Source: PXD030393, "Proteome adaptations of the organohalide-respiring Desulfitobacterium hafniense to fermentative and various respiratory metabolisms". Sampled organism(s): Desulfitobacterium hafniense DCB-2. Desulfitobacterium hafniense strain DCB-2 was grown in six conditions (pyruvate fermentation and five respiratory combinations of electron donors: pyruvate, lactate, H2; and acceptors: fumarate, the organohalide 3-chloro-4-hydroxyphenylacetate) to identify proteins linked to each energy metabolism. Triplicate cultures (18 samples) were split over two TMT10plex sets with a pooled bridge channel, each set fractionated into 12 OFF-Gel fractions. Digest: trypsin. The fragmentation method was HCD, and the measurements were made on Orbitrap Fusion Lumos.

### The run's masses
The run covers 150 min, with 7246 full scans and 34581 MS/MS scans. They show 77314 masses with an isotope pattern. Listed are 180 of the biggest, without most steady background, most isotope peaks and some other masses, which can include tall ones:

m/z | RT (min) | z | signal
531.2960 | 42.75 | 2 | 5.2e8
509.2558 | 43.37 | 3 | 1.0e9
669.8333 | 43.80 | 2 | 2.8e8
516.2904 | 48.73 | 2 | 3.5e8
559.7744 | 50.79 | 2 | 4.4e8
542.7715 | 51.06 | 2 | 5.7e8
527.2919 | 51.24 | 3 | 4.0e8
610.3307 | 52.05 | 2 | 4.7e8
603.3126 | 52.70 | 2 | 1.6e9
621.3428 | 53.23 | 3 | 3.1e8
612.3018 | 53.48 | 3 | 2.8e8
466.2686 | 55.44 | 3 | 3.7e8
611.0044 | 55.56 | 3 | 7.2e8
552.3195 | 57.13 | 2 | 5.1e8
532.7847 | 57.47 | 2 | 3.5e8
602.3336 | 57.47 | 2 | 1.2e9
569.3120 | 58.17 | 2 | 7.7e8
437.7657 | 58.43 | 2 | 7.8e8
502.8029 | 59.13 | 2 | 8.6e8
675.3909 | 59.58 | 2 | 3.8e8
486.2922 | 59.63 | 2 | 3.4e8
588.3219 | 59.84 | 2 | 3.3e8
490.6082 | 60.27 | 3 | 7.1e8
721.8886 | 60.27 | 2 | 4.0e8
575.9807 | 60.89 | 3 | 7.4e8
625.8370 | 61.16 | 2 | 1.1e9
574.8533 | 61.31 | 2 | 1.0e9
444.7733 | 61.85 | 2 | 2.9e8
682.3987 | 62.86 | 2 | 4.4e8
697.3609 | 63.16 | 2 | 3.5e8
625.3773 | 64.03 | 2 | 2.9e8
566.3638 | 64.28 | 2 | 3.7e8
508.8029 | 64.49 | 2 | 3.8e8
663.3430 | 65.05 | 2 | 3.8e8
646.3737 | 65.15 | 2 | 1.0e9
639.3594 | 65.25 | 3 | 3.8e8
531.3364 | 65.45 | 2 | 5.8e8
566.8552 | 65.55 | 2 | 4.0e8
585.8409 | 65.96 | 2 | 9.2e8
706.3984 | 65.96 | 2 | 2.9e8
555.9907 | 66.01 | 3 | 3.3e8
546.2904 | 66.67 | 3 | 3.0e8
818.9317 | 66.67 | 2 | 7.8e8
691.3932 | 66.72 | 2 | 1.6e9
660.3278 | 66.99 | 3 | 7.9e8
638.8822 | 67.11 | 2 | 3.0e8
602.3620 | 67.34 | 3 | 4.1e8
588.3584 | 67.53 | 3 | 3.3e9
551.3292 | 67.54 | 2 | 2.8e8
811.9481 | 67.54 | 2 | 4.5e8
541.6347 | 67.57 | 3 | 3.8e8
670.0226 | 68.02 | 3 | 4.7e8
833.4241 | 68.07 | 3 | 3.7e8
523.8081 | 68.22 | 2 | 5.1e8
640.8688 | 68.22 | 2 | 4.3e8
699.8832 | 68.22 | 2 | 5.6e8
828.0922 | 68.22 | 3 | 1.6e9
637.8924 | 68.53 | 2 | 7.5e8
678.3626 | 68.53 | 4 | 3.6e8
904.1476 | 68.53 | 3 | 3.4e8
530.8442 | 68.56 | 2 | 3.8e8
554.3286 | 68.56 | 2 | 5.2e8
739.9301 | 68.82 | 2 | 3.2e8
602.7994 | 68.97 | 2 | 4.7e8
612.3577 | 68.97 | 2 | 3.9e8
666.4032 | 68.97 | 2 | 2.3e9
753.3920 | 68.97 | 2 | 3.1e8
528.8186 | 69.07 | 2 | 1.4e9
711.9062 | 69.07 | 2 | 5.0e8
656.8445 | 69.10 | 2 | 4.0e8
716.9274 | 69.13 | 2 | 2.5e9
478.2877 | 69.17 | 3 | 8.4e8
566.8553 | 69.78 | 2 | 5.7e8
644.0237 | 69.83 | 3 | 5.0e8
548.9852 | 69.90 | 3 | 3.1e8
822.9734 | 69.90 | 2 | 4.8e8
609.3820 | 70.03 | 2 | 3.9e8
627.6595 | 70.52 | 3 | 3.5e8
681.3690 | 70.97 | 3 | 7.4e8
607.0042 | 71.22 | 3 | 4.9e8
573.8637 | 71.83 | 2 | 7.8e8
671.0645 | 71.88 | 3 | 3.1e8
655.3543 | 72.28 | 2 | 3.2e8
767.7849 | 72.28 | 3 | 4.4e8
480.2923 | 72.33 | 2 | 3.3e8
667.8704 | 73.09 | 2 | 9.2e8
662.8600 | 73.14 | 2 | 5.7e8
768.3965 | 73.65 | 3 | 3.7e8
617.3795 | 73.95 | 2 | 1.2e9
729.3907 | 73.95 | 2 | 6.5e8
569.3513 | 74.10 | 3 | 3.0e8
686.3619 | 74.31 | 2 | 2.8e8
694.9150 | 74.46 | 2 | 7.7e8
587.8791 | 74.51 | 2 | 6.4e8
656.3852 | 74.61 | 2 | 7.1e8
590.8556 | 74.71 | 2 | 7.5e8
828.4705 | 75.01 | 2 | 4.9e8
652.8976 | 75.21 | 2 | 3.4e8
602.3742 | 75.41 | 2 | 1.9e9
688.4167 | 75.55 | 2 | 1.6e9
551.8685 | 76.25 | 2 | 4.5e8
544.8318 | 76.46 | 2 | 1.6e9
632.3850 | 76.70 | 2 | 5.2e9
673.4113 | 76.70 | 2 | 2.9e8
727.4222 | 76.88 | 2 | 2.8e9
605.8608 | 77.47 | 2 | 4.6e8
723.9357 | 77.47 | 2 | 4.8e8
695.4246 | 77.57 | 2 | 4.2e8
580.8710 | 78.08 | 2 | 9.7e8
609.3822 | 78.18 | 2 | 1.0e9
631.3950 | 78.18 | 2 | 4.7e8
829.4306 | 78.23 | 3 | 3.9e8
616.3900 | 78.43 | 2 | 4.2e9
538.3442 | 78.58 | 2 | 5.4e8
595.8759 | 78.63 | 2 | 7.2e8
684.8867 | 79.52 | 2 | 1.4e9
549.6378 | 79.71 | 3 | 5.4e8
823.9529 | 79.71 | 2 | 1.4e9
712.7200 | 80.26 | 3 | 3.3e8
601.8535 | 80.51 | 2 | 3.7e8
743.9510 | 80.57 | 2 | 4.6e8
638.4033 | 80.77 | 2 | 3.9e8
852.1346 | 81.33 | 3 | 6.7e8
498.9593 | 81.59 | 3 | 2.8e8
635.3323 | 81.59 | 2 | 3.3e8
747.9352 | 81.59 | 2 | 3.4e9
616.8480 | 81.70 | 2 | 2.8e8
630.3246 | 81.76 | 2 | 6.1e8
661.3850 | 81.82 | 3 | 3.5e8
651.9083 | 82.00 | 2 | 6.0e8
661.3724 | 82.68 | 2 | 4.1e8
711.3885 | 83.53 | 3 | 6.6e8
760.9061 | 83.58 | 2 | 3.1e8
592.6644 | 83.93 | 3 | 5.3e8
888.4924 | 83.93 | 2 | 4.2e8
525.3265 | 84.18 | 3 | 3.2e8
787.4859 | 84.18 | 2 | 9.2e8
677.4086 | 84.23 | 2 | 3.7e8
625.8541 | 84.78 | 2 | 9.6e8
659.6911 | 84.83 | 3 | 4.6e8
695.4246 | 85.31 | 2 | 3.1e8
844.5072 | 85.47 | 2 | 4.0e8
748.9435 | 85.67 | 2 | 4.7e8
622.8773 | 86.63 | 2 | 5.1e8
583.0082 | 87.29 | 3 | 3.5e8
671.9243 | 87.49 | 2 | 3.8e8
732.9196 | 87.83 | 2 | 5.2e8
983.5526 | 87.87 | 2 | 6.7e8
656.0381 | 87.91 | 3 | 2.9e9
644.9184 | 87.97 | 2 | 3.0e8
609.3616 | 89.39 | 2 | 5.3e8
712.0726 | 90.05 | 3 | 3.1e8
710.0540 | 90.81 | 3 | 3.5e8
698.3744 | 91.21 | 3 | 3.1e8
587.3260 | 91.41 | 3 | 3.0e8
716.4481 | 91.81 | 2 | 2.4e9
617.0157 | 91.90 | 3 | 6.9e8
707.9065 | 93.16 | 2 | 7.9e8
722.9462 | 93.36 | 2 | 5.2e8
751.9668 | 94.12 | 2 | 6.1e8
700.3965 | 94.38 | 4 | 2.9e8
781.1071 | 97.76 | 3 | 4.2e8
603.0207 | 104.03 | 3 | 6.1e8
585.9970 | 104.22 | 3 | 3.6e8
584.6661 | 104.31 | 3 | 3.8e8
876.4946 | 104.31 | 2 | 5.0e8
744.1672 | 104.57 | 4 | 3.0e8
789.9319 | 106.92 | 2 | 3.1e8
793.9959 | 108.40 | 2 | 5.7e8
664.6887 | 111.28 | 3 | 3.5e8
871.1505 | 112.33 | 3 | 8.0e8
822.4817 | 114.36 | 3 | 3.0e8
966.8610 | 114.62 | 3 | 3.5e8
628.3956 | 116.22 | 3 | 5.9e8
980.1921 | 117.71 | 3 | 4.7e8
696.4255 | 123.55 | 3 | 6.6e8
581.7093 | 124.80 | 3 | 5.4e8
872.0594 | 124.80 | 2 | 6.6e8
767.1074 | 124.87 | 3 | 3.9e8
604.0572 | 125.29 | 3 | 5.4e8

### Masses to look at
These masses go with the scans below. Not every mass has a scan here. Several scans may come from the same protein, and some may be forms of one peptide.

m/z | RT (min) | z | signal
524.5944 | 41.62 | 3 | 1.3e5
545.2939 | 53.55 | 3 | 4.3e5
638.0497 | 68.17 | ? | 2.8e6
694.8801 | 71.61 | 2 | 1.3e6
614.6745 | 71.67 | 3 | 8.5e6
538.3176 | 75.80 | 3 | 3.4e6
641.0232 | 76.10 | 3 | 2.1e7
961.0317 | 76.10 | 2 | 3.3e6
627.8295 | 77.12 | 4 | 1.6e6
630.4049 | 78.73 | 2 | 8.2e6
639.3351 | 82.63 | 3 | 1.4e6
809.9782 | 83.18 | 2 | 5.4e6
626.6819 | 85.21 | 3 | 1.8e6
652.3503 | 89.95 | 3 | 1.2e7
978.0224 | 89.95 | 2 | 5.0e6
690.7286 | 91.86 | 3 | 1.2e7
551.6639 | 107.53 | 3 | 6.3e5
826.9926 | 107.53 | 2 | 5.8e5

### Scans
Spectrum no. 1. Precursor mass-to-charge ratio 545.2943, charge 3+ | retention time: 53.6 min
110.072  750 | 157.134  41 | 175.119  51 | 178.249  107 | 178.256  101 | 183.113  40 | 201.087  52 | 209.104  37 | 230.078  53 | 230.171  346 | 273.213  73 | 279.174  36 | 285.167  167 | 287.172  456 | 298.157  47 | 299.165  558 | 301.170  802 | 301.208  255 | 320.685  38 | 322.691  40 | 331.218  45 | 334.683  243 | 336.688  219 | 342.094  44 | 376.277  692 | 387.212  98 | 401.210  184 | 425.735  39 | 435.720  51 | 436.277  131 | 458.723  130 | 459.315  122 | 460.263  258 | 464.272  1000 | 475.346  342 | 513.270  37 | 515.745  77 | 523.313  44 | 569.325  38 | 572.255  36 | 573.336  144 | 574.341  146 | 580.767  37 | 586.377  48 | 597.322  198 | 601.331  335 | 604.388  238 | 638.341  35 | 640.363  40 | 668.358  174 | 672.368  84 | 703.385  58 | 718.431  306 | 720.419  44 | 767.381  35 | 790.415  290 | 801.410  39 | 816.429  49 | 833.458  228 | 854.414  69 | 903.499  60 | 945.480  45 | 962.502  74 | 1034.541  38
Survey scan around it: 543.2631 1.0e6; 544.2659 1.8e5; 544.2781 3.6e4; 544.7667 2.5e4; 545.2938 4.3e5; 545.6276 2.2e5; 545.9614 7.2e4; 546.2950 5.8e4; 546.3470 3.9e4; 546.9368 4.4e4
Peaks accounted for:
ion	m/z
imm. H	110.072
int. AE	201.087
int. HA	209.104
int. N(deam)N	230.078
tag ion	230.171
a1	273.213
b3^2+	301.170
b1	301.208
b4^2+	336.688
y1	376.277
b5^2+	401.210
a2	436.277
b6^2+	458.723
b2	464.272
y2	475.346
b7^2+	515.745
a3	573.336
y3-H2O	586.377
b3	601.331
y3	604.388
b4	672.368
y4	718.431
b5	801.410
y5-NH3	816.429
y5	833.458
y6-NH3	945.480
y6	962.502
Top hit: (tmt)-AYHAEN(deam)NEVK(tmt) - 0.98
From: S-adenosyl-L-methionine-dependent methyltransferase (Dhaf_1131, B8FZW7)

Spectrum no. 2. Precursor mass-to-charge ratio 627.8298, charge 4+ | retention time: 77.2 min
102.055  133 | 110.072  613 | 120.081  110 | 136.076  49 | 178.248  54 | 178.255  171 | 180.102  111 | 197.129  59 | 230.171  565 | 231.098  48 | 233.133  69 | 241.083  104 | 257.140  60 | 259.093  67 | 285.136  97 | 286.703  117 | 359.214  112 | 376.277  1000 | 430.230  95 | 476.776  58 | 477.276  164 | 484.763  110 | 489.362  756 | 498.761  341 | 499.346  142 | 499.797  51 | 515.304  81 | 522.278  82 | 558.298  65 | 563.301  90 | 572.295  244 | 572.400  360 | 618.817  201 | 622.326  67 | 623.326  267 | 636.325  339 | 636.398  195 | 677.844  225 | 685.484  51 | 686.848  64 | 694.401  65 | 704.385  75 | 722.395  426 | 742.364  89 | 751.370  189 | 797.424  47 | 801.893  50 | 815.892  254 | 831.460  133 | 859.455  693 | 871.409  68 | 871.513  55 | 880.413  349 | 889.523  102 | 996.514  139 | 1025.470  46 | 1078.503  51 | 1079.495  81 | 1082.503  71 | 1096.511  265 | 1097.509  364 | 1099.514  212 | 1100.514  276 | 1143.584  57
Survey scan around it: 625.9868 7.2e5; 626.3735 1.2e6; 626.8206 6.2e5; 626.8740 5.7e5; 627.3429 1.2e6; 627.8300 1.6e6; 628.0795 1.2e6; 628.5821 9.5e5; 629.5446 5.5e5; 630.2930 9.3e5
Peaks accounted for:
ion	m/z
imm. E	102.055
imm. H	110.072
imm. F	120.081
imm. Y	136.076
tag ion	230.171
int. TE	231.098
int. EE-H2O	241.083
int. HF-CO	257.140
int. EE	259.093
int. HF	285.136
b1	359.214
y1	376.277
b5^2+	430.230
y2	489.362
b6^2+	498.761
b2	522.278
b7^2+	572.295
y3-CH4SO	572.400
b3	623.326
b8^2+	636.325
y3	636.398
b9-H2O^2+	677.844
y4-CH4SO	685.484
b9^2+	686.848
a4	694.401
b4-H2O	704.385
b4	722.395
b10-H2O^2+	742.364
b10^2+	751.370
b11^2+	815.892
a5	831.460
b5	859.455
b12-H2O^2+	871.409
b12^2+	880.413
b6	996.514
b7	1143.584
Top hit: (tmt)-EYTVHHFQTEEELM(ox)LK(tmt) - 0.99
From: Hemerythrin-like metal-binding protein (Dhaf_0183, B8FZG8)

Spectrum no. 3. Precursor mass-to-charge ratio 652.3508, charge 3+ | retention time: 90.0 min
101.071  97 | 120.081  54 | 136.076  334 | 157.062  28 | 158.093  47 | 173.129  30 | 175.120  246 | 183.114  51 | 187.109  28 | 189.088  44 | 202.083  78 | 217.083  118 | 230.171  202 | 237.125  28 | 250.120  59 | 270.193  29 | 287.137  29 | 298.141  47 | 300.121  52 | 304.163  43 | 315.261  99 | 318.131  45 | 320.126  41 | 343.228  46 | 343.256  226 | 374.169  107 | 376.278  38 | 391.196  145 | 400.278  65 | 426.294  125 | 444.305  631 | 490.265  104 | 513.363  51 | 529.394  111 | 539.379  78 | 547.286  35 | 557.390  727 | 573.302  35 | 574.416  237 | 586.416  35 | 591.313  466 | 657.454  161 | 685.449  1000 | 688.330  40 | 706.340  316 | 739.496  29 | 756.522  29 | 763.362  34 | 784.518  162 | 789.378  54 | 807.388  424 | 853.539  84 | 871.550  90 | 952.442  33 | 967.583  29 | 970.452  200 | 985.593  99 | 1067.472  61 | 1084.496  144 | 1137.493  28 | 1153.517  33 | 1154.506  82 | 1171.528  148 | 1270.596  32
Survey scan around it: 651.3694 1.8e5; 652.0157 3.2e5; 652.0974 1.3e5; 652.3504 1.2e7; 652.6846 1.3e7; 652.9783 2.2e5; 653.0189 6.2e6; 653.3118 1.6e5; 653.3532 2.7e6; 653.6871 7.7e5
Peaks accounted for:
ion	m/z
imm. Q	101.071
imm. Y	136.076
y1-NH3	158.093
y1	175.120
int. VS	187.109
int. TD-CO	189.088
int. SN	202.083
int. TD	217.083
tag ion	230.171
y4-NH3^2+	237.125
y2-NH3	287.137
int. TDT-H2O	300.121
y2	304.163
a1	315.261
int. TDT	318.131
b1	343.256
y3-NH3	374.169
y3	391.196
b2-H2O	426.294
b2	444.305
y4	490.265
a3	529.394
b3-H2O	539.379
b3	557.390
y5-H2O	573.302
y5	591.313
a4	657.454
b4	685.449
y6-H2O	688.330
y6	706.340
a5	756.522
b5	784.518
y7-H2O	789.378
y7	807.388
b6-H2O	853.539
b6	871.550
y8-H2O	952.442
b7-H2O	967.583
y8	970.452
b7	985.593
y9-NH3	1067.472
y9	1084.496
y10-H2O	1153.517
y10-NH3	1154.506
y10	1171.528
y11	1270.596
Top hit: (tmt)-ITLQVSNYTDTVSER - 0.99
From: Radical SAM domain protein (Dhaf_4178, B8FTU4)

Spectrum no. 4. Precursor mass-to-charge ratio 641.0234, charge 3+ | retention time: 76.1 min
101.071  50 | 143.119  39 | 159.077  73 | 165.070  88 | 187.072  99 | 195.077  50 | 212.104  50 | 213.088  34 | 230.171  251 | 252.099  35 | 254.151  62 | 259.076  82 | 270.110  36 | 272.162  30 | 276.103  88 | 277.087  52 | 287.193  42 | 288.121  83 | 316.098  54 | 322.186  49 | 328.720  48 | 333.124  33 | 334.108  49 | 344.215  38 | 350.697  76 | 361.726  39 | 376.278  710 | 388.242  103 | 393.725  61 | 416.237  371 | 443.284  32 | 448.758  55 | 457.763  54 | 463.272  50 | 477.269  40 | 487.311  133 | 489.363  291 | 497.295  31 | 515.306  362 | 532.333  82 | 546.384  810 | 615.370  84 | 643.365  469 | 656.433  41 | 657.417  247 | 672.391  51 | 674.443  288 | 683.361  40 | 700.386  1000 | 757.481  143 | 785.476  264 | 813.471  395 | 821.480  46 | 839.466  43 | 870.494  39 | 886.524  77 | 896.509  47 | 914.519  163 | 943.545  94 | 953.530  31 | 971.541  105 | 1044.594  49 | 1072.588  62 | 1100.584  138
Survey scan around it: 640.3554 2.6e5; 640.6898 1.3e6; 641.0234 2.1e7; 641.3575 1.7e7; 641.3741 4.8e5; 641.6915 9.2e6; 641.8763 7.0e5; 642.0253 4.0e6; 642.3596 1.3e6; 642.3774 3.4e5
Peaks accounted for:
ion	m/z
imm. Q	101.071
int. TG	159.077
int. GE	187.072
tag ion	230.171
int. GLT-H2O	254.151
int. EM(ox)-H2O	259.076
int. TGE-H2O	270.110
int. GLT	272.162
int. M(ox)Q	276.103
int. EM(ox)	277.087
b1	287.193
int. TGE	288.121
int. GEM(ox)-H2O	316.098
int. M(ox)QG	333.124
int. GEM(ox)	334.108
y1	376.278
a2	388.242
b2	416.237
a3	487.311
y2	489.363
b3-H2O	497.295
b3	515.306
y3	546.384
a4	615.370
b4	643.365
y4-H2O	656.433
y4-NH3	657.417
a5	672.391
y4	674.443
b5-NH3	683.361
b5	700.386
y5-CH4SO	757.481
a6	785.476
b6	813.471
y5	821.480
a7	886.524
b7-H2O	896.509
b7	914.519
a8	943.545
b8-H2O	953.530
b8	971.541
y8-CH4SO	1044.594
a9	1072.588
b9	1100.584
Top hit: (tmt)-GEVQGLTGEM(ox)QGLK(tmt) - 0.99
From: Uncharacterized protein (Dhaf_0076, B8FY40)

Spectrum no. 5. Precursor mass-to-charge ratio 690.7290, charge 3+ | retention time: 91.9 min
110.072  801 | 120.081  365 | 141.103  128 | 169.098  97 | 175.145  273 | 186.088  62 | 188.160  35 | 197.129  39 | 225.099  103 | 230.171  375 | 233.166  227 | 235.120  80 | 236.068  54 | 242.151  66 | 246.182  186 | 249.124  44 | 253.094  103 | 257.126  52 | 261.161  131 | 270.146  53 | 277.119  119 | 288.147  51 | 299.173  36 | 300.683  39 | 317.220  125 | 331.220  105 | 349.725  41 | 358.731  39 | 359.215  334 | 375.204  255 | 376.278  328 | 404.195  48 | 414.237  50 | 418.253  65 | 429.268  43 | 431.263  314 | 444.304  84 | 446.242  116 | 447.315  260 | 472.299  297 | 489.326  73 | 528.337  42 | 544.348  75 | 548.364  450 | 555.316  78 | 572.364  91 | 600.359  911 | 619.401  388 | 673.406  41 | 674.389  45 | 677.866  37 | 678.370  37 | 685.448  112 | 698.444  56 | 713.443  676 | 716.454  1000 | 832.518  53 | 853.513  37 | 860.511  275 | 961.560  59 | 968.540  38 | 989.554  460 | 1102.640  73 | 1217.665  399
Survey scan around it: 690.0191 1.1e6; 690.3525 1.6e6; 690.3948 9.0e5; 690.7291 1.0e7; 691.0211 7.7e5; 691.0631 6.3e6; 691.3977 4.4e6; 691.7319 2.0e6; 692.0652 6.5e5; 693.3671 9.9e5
Peaks accounted for:
ion	m/z
imm. H	110.072
imm. F	120.081
int. PA-CO	141.103
int. PA	169.098
int. DH-CO	225.099
tag ion	230.171
int. IF-CO	233.166
int. HP	235.120
int. IQ	242.151
int. FE-CO	249.124
int. DH	253.094
int. IF	261.161
int. PAT	270.146
int. FE	277.119
a1	331.220
y5-H2O^2+	349.725
y5^2+	358.731
b1	359.215
y1	376.278
y6-H2O^2+	418.253
a2	444.304
y2	447.315
b2	472.299
y3	548.364
a3	572.364
b3	600.359
y4	619.401
b9^2+	677.866
b9^2+ iso1	678.370
a4	685.448
y5-H2O	698.444
b4	713.443
y5	716.454
a5	832.518
y6	853.513
b5	860.511
a6	961.560
y7	968.540
b6	989.554
b7	1102.640
b8	1217.665
Top hit: (tmt)-EIQIFEIDHPATAK(tmt) - 0.99
From: S-adenosyl-L-methionine-dependent methyltransferase (Dhaf_1131, B8FZW7)

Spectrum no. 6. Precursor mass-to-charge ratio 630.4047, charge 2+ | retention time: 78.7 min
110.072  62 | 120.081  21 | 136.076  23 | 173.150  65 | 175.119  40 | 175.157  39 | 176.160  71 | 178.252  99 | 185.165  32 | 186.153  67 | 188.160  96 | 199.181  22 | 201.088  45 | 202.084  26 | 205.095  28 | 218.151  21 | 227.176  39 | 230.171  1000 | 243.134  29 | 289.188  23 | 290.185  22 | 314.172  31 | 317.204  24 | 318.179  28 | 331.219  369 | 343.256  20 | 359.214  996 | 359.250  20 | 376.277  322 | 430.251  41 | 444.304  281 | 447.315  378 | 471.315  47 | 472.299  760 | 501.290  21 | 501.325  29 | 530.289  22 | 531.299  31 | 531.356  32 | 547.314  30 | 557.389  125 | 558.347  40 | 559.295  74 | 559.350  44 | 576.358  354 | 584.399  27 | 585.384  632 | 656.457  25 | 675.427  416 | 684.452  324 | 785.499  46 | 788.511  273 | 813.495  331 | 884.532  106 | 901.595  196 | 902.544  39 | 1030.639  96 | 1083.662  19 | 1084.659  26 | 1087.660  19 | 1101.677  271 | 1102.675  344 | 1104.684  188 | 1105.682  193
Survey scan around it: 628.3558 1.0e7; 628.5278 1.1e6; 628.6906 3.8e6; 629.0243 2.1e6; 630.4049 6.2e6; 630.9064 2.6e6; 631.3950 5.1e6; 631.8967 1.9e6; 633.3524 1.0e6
Peaks accounted for:
ion	m/z
int. II-CO	199.181
int. EA	201.088
int. II	227.176
tag ion	230.171
a1	331.219
b1	359.214
y1-NH3	359.250
y1	376.277
a2	444.304
y2	447.315
b2	472.299
a3	557.389
y3-H2O	558.347
y3	576.358
b3	585.384
a4	656.457
y4	675.427
b4	684.452
a5	785.499
y5	788.511
b5	813.495
b6	884.532
y6	901.595
Top hit: (tmt)-EIIVEAK(tmt) - 0.95
From: Polyamine aminopropyltransferase (speE, B8FZR1)

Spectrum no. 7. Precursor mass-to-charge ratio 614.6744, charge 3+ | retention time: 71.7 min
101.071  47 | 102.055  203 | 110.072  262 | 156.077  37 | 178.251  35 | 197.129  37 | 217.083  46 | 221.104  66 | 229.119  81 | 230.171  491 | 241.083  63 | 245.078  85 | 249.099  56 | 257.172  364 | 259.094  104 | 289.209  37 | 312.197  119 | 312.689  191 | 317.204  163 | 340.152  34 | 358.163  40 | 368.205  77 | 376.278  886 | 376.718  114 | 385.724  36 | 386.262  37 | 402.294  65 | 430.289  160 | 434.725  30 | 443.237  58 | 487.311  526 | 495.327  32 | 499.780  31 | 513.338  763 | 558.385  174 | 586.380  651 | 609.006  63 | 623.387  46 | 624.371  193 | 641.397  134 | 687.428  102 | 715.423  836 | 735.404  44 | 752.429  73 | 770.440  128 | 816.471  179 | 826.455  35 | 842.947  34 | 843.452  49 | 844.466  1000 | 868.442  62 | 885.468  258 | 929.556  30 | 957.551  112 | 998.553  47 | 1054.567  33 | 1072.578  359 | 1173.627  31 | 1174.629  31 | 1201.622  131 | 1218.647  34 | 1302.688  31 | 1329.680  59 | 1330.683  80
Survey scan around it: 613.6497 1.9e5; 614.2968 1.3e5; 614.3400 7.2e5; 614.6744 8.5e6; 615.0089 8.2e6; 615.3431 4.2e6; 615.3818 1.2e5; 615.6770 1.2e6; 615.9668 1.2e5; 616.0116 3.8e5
Peaks accounted for:
ion	m/z
imm. Q	101.071
imm. E	102.055
imm. H	110.072
int. DE-CO	217.083
int. VE	229.119
tag ion	230.171
int. EE-H2O	241.083
int. DE	245.078
y2^2+	257.172
int. EE	259.094
a1	289.209
y3-NH3^2+	312.689
b1	317.204
int. VEE-H2O	340.152
int. VEE	358.163
y1	376.278
y4-H2O^2+	376.718
y4^2+	385.724
a2	402.294
b2	430.289
y5-NH3^2+	434.725
y5^2+	443.237
b3	487.311
y2-H2O	495.327
y6^2+	499.780
y2	513.338
a4	558.385
b4	586.380
p-NH3^3+	609.006
y3-H2O	623.387
y3-NH3	624.371
y3	641.397
a5	687.428
b5	715.423
y4-H2O	752.429
y4	770.440
a6	816.471
b6-H2O	826.455
b6	844.466
y5-NH3	868.442
y5	885.468
a7	929.556
b7	957.551
y6	998.553
b8-H2O	1054.567
b8	1072.578
a9	1173.627
a9 iso1	1174.629
b9	1201.622
b10	1329.680
b10 iso1	1330.683
Top hit: (tmt)-SIGVEEIDEQHK(tmt) - 0.99
From: Hemerythrin-like metal-binding protein (Dhaf_0183, B8FZG8)

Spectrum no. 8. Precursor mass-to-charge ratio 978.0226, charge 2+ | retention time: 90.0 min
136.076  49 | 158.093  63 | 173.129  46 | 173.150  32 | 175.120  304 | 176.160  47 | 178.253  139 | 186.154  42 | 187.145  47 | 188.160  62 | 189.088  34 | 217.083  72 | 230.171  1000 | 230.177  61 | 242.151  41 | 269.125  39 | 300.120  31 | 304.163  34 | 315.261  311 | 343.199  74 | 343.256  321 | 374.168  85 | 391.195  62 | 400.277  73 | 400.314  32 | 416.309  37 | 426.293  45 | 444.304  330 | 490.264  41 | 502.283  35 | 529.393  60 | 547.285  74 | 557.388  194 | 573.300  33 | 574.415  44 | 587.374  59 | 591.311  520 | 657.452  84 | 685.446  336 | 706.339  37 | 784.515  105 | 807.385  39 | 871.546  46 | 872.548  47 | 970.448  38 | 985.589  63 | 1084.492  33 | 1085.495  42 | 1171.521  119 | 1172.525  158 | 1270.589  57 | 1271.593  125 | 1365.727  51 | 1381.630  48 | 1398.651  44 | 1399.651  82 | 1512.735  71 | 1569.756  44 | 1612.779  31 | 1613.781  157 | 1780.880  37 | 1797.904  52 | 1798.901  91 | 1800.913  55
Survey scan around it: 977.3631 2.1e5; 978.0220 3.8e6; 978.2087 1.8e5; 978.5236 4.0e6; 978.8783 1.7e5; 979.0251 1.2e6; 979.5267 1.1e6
The same neutral mass as scan 3, at another charge and at about the same time. Recurring here: that scan's y4, y5, y6, y7, y8, y9, y10 and y11.
Peaks accounted for:
ion	m/z
imm. Y	136.076
y1-NH3	158.093
y1	175.120
int. TD-CO	189.088
int. TD	217.083
tag ion	230.171
int. LQ	242.151
y2	304.163
a1	315.261
int. TLQ	343.199
b1	343.256
y3-NH3	374.168
y3	391.195
a2	416.309
b2-H2O	426.293
b2	444.304
y4	490.264
a3	529.393
b3	557.388
y5-H2O	573.300
y5	591.311
a4	657.452
b4	685.446
y6	706.339
b5	784.515
y7	807.385
b6	871.546
b6 iso1	872.548
y8	970.448
b7	985.589
y9	1084.492
y9 iso1	1085.495
y10	1171.521
y10 iso1	1172.525
y11	1270.589
y12-NH3	1381.630
y12	1398.651
y14	1612.779
Top hit: (tmt)-ITLQVSNYTDTVSER - 0.99
From: Radical SAM domain protein (Dhaf_4178, B8FTU4)

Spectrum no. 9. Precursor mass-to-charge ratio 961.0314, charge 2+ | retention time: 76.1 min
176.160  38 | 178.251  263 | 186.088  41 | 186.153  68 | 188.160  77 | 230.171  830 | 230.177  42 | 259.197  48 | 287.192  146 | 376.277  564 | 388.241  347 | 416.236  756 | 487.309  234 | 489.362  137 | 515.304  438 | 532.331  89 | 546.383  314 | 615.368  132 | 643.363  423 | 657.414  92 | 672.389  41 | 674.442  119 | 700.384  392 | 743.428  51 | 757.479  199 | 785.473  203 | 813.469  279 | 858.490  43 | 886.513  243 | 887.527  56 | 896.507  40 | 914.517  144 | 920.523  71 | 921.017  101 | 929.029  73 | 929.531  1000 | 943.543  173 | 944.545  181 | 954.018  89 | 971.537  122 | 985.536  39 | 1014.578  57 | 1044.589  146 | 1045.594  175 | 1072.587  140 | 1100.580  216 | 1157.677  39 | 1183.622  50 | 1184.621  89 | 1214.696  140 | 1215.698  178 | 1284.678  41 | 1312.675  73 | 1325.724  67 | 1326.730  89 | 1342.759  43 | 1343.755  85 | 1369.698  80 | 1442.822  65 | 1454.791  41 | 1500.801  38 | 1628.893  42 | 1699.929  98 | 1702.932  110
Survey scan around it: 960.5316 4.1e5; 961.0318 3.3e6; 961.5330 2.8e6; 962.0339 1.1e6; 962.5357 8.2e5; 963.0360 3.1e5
The same neutral mass as scan 4, in a different charge state and at about the same time. Recurring here: that scan's b6, b7, b8, b9, y1, y2, y3 and y4.
Peaks accounted for:
ion	m/z
int. QG	186.088
tag ion	230.171
a1	259.197
b1	287.192
y1	376.277
a2	388.241
b2	416.236
a3	487.309
y2	489.362
b3	515.304
y3	546.383
a4	615.368
b4	643.363
y4-NH3	657.414
a5	672.389
y4	674.442
b5	700.384
y5-CH4SO	757.479
a6	785.473
b6	813.469
b7-H2O	896.507
b7	914.517
p-CH4SO^2+	929.029
a8	943.543
a8 iso1	944.545
b8	971.537
y8-CH4SO	1044.589
y8-CH4SO iso1	1045.594
a9	1072.587
b9	1100.580
y9-CH4SO	1157.677
b10-CH4SO	1183.622
y10-CH4SO	1214.696
y10-CH4SO iso1	1215.698
y11-CH4SO	1342.759
Top hit: (tmt)-GEVQGLTGEM(ox)QGLK(tmt) - 0.99
From: Uncharacterized protein (Dhaf_0076, B8FY40)

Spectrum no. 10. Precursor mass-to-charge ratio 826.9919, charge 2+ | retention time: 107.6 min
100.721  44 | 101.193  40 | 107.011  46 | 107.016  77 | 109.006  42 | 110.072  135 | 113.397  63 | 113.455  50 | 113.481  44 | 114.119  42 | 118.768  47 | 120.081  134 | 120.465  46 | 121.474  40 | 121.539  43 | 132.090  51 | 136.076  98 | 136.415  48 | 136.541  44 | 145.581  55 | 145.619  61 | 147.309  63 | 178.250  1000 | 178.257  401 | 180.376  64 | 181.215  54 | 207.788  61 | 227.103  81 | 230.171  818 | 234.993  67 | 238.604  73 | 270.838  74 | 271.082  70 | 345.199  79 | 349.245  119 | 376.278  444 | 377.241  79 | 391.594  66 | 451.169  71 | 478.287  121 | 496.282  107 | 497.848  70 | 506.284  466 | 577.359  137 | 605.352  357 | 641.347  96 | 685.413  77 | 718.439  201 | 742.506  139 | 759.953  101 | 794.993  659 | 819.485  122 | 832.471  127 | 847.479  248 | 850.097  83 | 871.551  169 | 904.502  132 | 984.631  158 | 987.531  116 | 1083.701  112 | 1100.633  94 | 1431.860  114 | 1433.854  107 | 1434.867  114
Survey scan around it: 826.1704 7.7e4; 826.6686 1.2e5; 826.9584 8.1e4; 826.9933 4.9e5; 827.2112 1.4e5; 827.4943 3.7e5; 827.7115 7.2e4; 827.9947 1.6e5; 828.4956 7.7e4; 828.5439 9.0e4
Peaks accounted for:
ion	m/z
imm. F	120.081
tag ion	230.171
a1	349.245
y1	376.278
b1	377.241
a2	478.287
b2	506.284
a3	577.359
b3	605.352
b4	718.439
y5-CH4SO	742.506
p-CH4SO^2+	794.993
a5	819.485
b5	847.479
y6-CH4SO	871.551
b6	904.502
y7-CH4SO	984.631
y8-CH4SO	1083.701
Top hit: (tmt)-FEVLEGM(ox)LIK(tmt) - 0.99
From: DNA binding domain protein, excisionase family (Dhaf_2009, B8FRD1)

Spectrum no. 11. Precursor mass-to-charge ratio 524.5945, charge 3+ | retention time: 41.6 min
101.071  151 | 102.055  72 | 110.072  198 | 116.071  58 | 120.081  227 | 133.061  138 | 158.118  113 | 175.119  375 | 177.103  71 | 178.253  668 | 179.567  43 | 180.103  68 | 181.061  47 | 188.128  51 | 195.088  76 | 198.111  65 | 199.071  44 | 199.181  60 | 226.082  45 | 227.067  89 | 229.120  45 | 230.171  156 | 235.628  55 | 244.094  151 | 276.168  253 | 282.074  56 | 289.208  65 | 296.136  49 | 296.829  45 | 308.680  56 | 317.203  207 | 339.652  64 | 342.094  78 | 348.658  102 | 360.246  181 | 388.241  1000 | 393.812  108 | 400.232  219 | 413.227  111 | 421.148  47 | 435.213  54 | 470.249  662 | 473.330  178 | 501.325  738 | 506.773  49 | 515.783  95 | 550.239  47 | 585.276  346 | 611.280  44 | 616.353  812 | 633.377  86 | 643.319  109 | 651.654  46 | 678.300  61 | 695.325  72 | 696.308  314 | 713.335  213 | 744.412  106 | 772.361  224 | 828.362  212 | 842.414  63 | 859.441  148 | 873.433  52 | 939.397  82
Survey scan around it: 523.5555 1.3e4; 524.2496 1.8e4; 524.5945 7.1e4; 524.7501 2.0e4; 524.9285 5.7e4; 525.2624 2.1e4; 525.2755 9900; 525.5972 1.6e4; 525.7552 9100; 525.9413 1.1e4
Peaks accounted for:
ion	m/z
imm. Q	101.071
imm. H	110.072
y1	175.119
int. GH	195.088
y3-H2O^2+	198.111
int. ID	229.120
tag ion	230.171
y4^2+	235.628
int. DQ	244.094
y2	276.168
a1	289.208
int. GHT	296.136
b1	317.203
y6-NH3^2+	348.658
a2	360.246
b2	388.241
y3	413.227
y4	470.249
a3	473.330
b3	501.325
y5	585.276
b4	616.353
y6-H2O	695.325
y6-NH3	696.308
y6	713.335
b5	744.412
y7	828.362
b6-NH3	842.414
b6	859.441
y8-NH3	939.397
Top hit: (tmt)-SAIDQDQDGHTR - 0.99
From: Hemerythrin-like metal-binding protein (Dhaf_0183, B8FZG8)

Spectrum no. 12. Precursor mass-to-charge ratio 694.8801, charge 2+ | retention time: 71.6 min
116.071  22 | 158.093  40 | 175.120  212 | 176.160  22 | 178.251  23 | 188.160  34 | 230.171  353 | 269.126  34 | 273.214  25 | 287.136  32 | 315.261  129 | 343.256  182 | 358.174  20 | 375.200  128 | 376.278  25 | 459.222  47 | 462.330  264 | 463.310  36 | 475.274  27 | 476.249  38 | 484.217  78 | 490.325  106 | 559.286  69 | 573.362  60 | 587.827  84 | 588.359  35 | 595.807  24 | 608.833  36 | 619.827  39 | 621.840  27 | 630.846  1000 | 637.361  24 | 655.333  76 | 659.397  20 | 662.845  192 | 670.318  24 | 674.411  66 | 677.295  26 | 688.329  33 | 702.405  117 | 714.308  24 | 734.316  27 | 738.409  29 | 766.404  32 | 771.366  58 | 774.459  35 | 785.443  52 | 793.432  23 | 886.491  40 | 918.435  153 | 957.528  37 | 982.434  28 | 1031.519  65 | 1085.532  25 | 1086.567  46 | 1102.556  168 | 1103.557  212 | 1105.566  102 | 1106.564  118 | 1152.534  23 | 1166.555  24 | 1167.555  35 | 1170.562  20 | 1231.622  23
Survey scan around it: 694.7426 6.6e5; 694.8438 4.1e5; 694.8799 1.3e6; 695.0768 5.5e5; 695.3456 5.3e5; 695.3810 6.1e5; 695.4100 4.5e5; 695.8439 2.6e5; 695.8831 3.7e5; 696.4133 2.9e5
Peaks accounted for:
ion	m/z
tag ion	230.171
y1	376.278
Top hit: (tmt)-EESFGYAK(tmt) - 0.50
From: DNA binding domain protein, excisionase family (Dhaf_2009, B8FRD1), if the peptide is right
Another precursor seems to contribute: (tmt)-LFM(ox)EM(ox)TAER, 2+, precursor 694.84. Ions: y1 175.120, y3 375.200, y4 476.249, b2 490.325, b3 637.361, b4 766.404

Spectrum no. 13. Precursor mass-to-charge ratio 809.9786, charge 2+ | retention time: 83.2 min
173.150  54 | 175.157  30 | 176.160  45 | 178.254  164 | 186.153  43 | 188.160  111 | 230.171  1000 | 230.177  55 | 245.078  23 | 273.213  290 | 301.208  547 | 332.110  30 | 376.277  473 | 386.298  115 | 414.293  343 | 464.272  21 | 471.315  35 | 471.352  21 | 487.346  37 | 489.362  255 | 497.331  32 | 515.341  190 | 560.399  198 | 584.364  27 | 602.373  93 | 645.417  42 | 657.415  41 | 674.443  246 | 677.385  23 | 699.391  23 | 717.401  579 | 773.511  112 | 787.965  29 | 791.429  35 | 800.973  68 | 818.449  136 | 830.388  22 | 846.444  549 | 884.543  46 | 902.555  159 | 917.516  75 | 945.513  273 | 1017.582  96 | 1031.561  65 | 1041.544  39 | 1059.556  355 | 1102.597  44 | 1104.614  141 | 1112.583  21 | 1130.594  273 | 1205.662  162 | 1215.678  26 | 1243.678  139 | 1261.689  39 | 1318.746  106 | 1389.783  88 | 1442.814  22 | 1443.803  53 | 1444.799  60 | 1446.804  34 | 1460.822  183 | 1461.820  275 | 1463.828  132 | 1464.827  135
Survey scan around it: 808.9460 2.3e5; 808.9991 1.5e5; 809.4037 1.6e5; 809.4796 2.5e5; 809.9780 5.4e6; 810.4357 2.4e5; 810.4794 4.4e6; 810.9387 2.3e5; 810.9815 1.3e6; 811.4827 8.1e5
Peaks accounted for:
ion	m/z
tag ion	230.171
int. DE	245.078
a1	273.213
b1	301.208
int. SDE	332.110
y1	376.277
a2	386.298
b2	414.293
y2-H2O	471.352
a3	487.346
y2	489.362
b3-H2O	497.331
b3	515.341
y3	560.399
b4-H2O	584.364
b4	602.373
y4-NH3	657.415
y4	674.443
b5-H2O	699.391
b5	717.401
y5	773.511
p-H2O^2+	800.973
a6	818.449
b6	846.444
y6-H2O	884.543
y6	902.555
a7	917.516
b7	945.513
y7	1017.582
a8	1031.561
b8-H2O	1041.544
b8	1059.556
a9	1102.597
y8	1104.614
b9-H2O	1112.583
b9	1130.594
y9	1205.662
a10	1215.678
b10	1243.678
y10	1318.746
Top hit: (tmt)-ALTSDEVNALK(tmt) - 0.99
From: Ferripyochelin binding protein (Fbp) (Dhaf_1343, B8G281)

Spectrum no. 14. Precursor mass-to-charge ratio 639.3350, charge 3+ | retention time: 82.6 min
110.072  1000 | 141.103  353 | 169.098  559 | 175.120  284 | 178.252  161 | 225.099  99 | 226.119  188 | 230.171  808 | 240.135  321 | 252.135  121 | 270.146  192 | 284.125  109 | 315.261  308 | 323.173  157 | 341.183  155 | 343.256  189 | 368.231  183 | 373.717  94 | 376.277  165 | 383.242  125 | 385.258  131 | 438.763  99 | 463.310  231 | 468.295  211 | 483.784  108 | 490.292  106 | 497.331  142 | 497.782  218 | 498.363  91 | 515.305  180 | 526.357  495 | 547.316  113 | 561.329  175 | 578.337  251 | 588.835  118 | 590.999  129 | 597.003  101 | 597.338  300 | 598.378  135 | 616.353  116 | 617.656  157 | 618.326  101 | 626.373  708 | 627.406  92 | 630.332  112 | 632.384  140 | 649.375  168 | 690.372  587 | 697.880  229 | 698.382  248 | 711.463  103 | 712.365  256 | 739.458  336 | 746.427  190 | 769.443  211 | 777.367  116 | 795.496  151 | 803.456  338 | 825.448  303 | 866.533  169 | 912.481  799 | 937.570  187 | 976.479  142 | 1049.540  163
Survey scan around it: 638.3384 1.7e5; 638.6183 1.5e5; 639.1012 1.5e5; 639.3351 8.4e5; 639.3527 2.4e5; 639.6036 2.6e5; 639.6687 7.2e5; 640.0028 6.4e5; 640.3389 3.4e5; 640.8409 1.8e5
Peaks accounted for:
ion	m/z
imm. H	110.072
y1	175.120
tag ion	230.171
a1	315.261
b1	343.256
y3-NH3	368.231
y3	385.258
y4-CH4SO	468.295
b2	490.292
b3-CH4SO	497.331
b3	561.329
y5-CH4SO	597.338
b4-CH4SO	626.373
b4	690.372
y6-CH4SO	712.365
b5-CH4SO	739.458
b5	803.456
y7-CH4SO	825.448
y8-CH4SO	912.481
y8	976.479
y9-CH4SO	1049.540
Top hit: (tmt)-IM(ox)AEIHSLDEM(ox)PLR - 0.99
From: Plasmid stabilization system (Dhaf_3446, B8FPN2)

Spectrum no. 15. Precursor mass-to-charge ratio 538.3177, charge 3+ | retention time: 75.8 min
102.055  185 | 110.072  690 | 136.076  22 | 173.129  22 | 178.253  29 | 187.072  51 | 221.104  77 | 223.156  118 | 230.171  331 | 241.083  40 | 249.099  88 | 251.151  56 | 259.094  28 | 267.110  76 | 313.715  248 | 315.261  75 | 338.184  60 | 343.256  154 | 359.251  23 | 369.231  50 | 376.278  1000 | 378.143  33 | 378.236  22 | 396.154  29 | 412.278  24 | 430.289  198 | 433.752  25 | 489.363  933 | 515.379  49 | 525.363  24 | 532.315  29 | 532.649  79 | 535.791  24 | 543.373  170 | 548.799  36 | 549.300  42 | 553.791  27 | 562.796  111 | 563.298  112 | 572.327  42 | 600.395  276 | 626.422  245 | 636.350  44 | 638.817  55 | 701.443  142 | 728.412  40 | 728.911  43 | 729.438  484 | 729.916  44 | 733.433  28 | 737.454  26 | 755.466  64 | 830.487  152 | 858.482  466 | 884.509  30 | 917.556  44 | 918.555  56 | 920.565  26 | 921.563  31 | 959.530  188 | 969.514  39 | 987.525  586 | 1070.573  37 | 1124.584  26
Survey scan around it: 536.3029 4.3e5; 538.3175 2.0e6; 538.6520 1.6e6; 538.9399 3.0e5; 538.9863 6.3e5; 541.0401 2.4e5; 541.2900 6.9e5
Peaks accounted for:
ion	m/z
imm. E	102.055
imm. H	110.072
int. GE	187.072
int. HI-CO	223.156
tag ion	230.171
int. EE-H2O	241.083
int. EH-H2O	249.099
int. HI	251.151
int. EE	259.094
int. EH	267.110
y3^2+	313.715
a1	315.261
b1	343.256
y1-NH3	359.251
y4-H2O^2+	369.231
y1	376.278
int. EEH-H2O	378.143
y4^2+	378.236
int. EEH	396.154
b2-H2O	412.278
b2	430.289
y5-H2O^2+	433.752
y2	489.363
a3	515.379
b3-H2O	525.363
p-H2O^3+	532.315
y7^2+	535.791
b3	543.373
b8-H2O^2+	553.791
b8^2+	562.796
b8^2+ iso1	563.298
b4	600.395
y3	626.422
a5	701.443
b5	729.438
y4-H2O	737.454
y4	755.466
a6	830.487
b6	858.482
y5	884.509
a7	959.530
b7-H2O	969.514
b7	987.525
y7	1070.573
b8	1124.584
Top hit: (tmt)-LSLGEEEHIK(tmt) - 0.99
From: Radical SAM domain protein (Dhaf_4178, B8FTU4)

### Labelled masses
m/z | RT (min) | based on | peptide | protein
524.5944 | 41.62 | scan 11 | (tmt)-SAIDQDQDGHTR | Hemerythrin-like metal-binding protein (B8FZG8)
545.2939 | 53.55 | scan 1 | (tmt)-AYHAEN(deam)NEVK(tmt) | S-adenosyl-L-methionine-dependent methyltransferase (B8FZW7)
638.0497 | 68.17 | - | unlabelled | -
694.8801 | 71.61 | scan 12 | (tmt)-EESFGYAK(tmt) (uncertain) | DNA binding domain protein, excisionase family (B8FRD1), if the peptide is right
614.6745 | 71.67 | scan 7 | (tmt)-SIGVEEIDEQHK(tmt) | Hemerythrin-like metal-binding protein (B8FZG8)
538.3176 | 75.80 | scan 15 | (tmt)-LSLGEEEHIK(tmt) | Radical SAM domain protein (B8FTU4)
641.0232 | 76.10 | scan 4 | (tmt)-GEVQGLTGEM(ox)QGLK(tmt) | Uncharacterized protein (B8FY40)
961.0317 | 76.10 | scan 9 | (tmt)-GEVQGLTGEM(ox)QGLK(tmt) | Uncharacterized protein (B8FY40)
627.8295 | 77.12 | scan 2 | (tmt)-EYTVHHFQTEEELM(ox)LK(tmt) | Hemerythrin-like metal-binding protein (B8FZG8)
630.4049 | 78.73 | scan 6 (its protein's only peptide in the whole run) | (tmt)-EIIVEAK(tmt) | speE (rests on one peptide)
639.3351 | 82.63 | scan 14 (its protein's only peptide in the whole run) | (tmt)-IM(ox)AEIHSLDEM(ox)PLR | Plasmid stabilization system (B8FPN2) (rests on one peptide)
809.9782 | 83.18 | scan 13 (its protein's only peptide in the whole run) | (tmt)-ALTSDEVNALK(tmt) | Ferripyochelin binding protein (Fbp) (B8G281) (rests on one peptide)
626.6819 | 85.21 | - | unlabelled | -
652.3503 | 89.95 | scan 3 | (tmt)-ITLQVSNYTDTVSER | Radical SAM domain protein (B8FTU4)
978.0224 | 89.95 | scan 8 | (tmt)-ITLQVSNYTDTVSER | Radical SAM domain protein (B8FTU4)
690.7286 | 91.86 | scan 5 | (tmt)-EIQIFEIDHPATAK(tmt) | S-adenosyl-L-methionine-dependent methyltransferase (B8FZW7)
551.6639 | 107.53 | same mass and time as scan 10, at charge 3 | (tmt)-FEVLEGM(ox)LIK(tmt) | DNA binding domain protein, excisionase family (B8FRD1)
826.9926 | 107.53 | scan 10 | (tmt)-FEVLEGM(ox)LIK(tmt) | DNA binding domain protein, excisionase family (B8FRD1)

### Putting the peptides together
- Scans 1 and 5: 2 peptides of S-adenosyl-L-methionine-dependent methyltransferase (Dhaf_1131, B8FZW7). These scans cover residues 16-25 and 121-134 of its 304 residues.
- Scans 2, 7 and 11: 3 peptides of Hemerythrin-like metal-binding protein (Dhaf_0183, B8FZG8). These scans cover residues 9-20, 54-69 and 95-106 of its 135 residues.
- Scans 3, 8 and 15: 2 peptides of Radical SAM domain protein (Dhaf_4178, B8FTU4). These scans cover residues 295-309 and 387-396 of its 440 residues.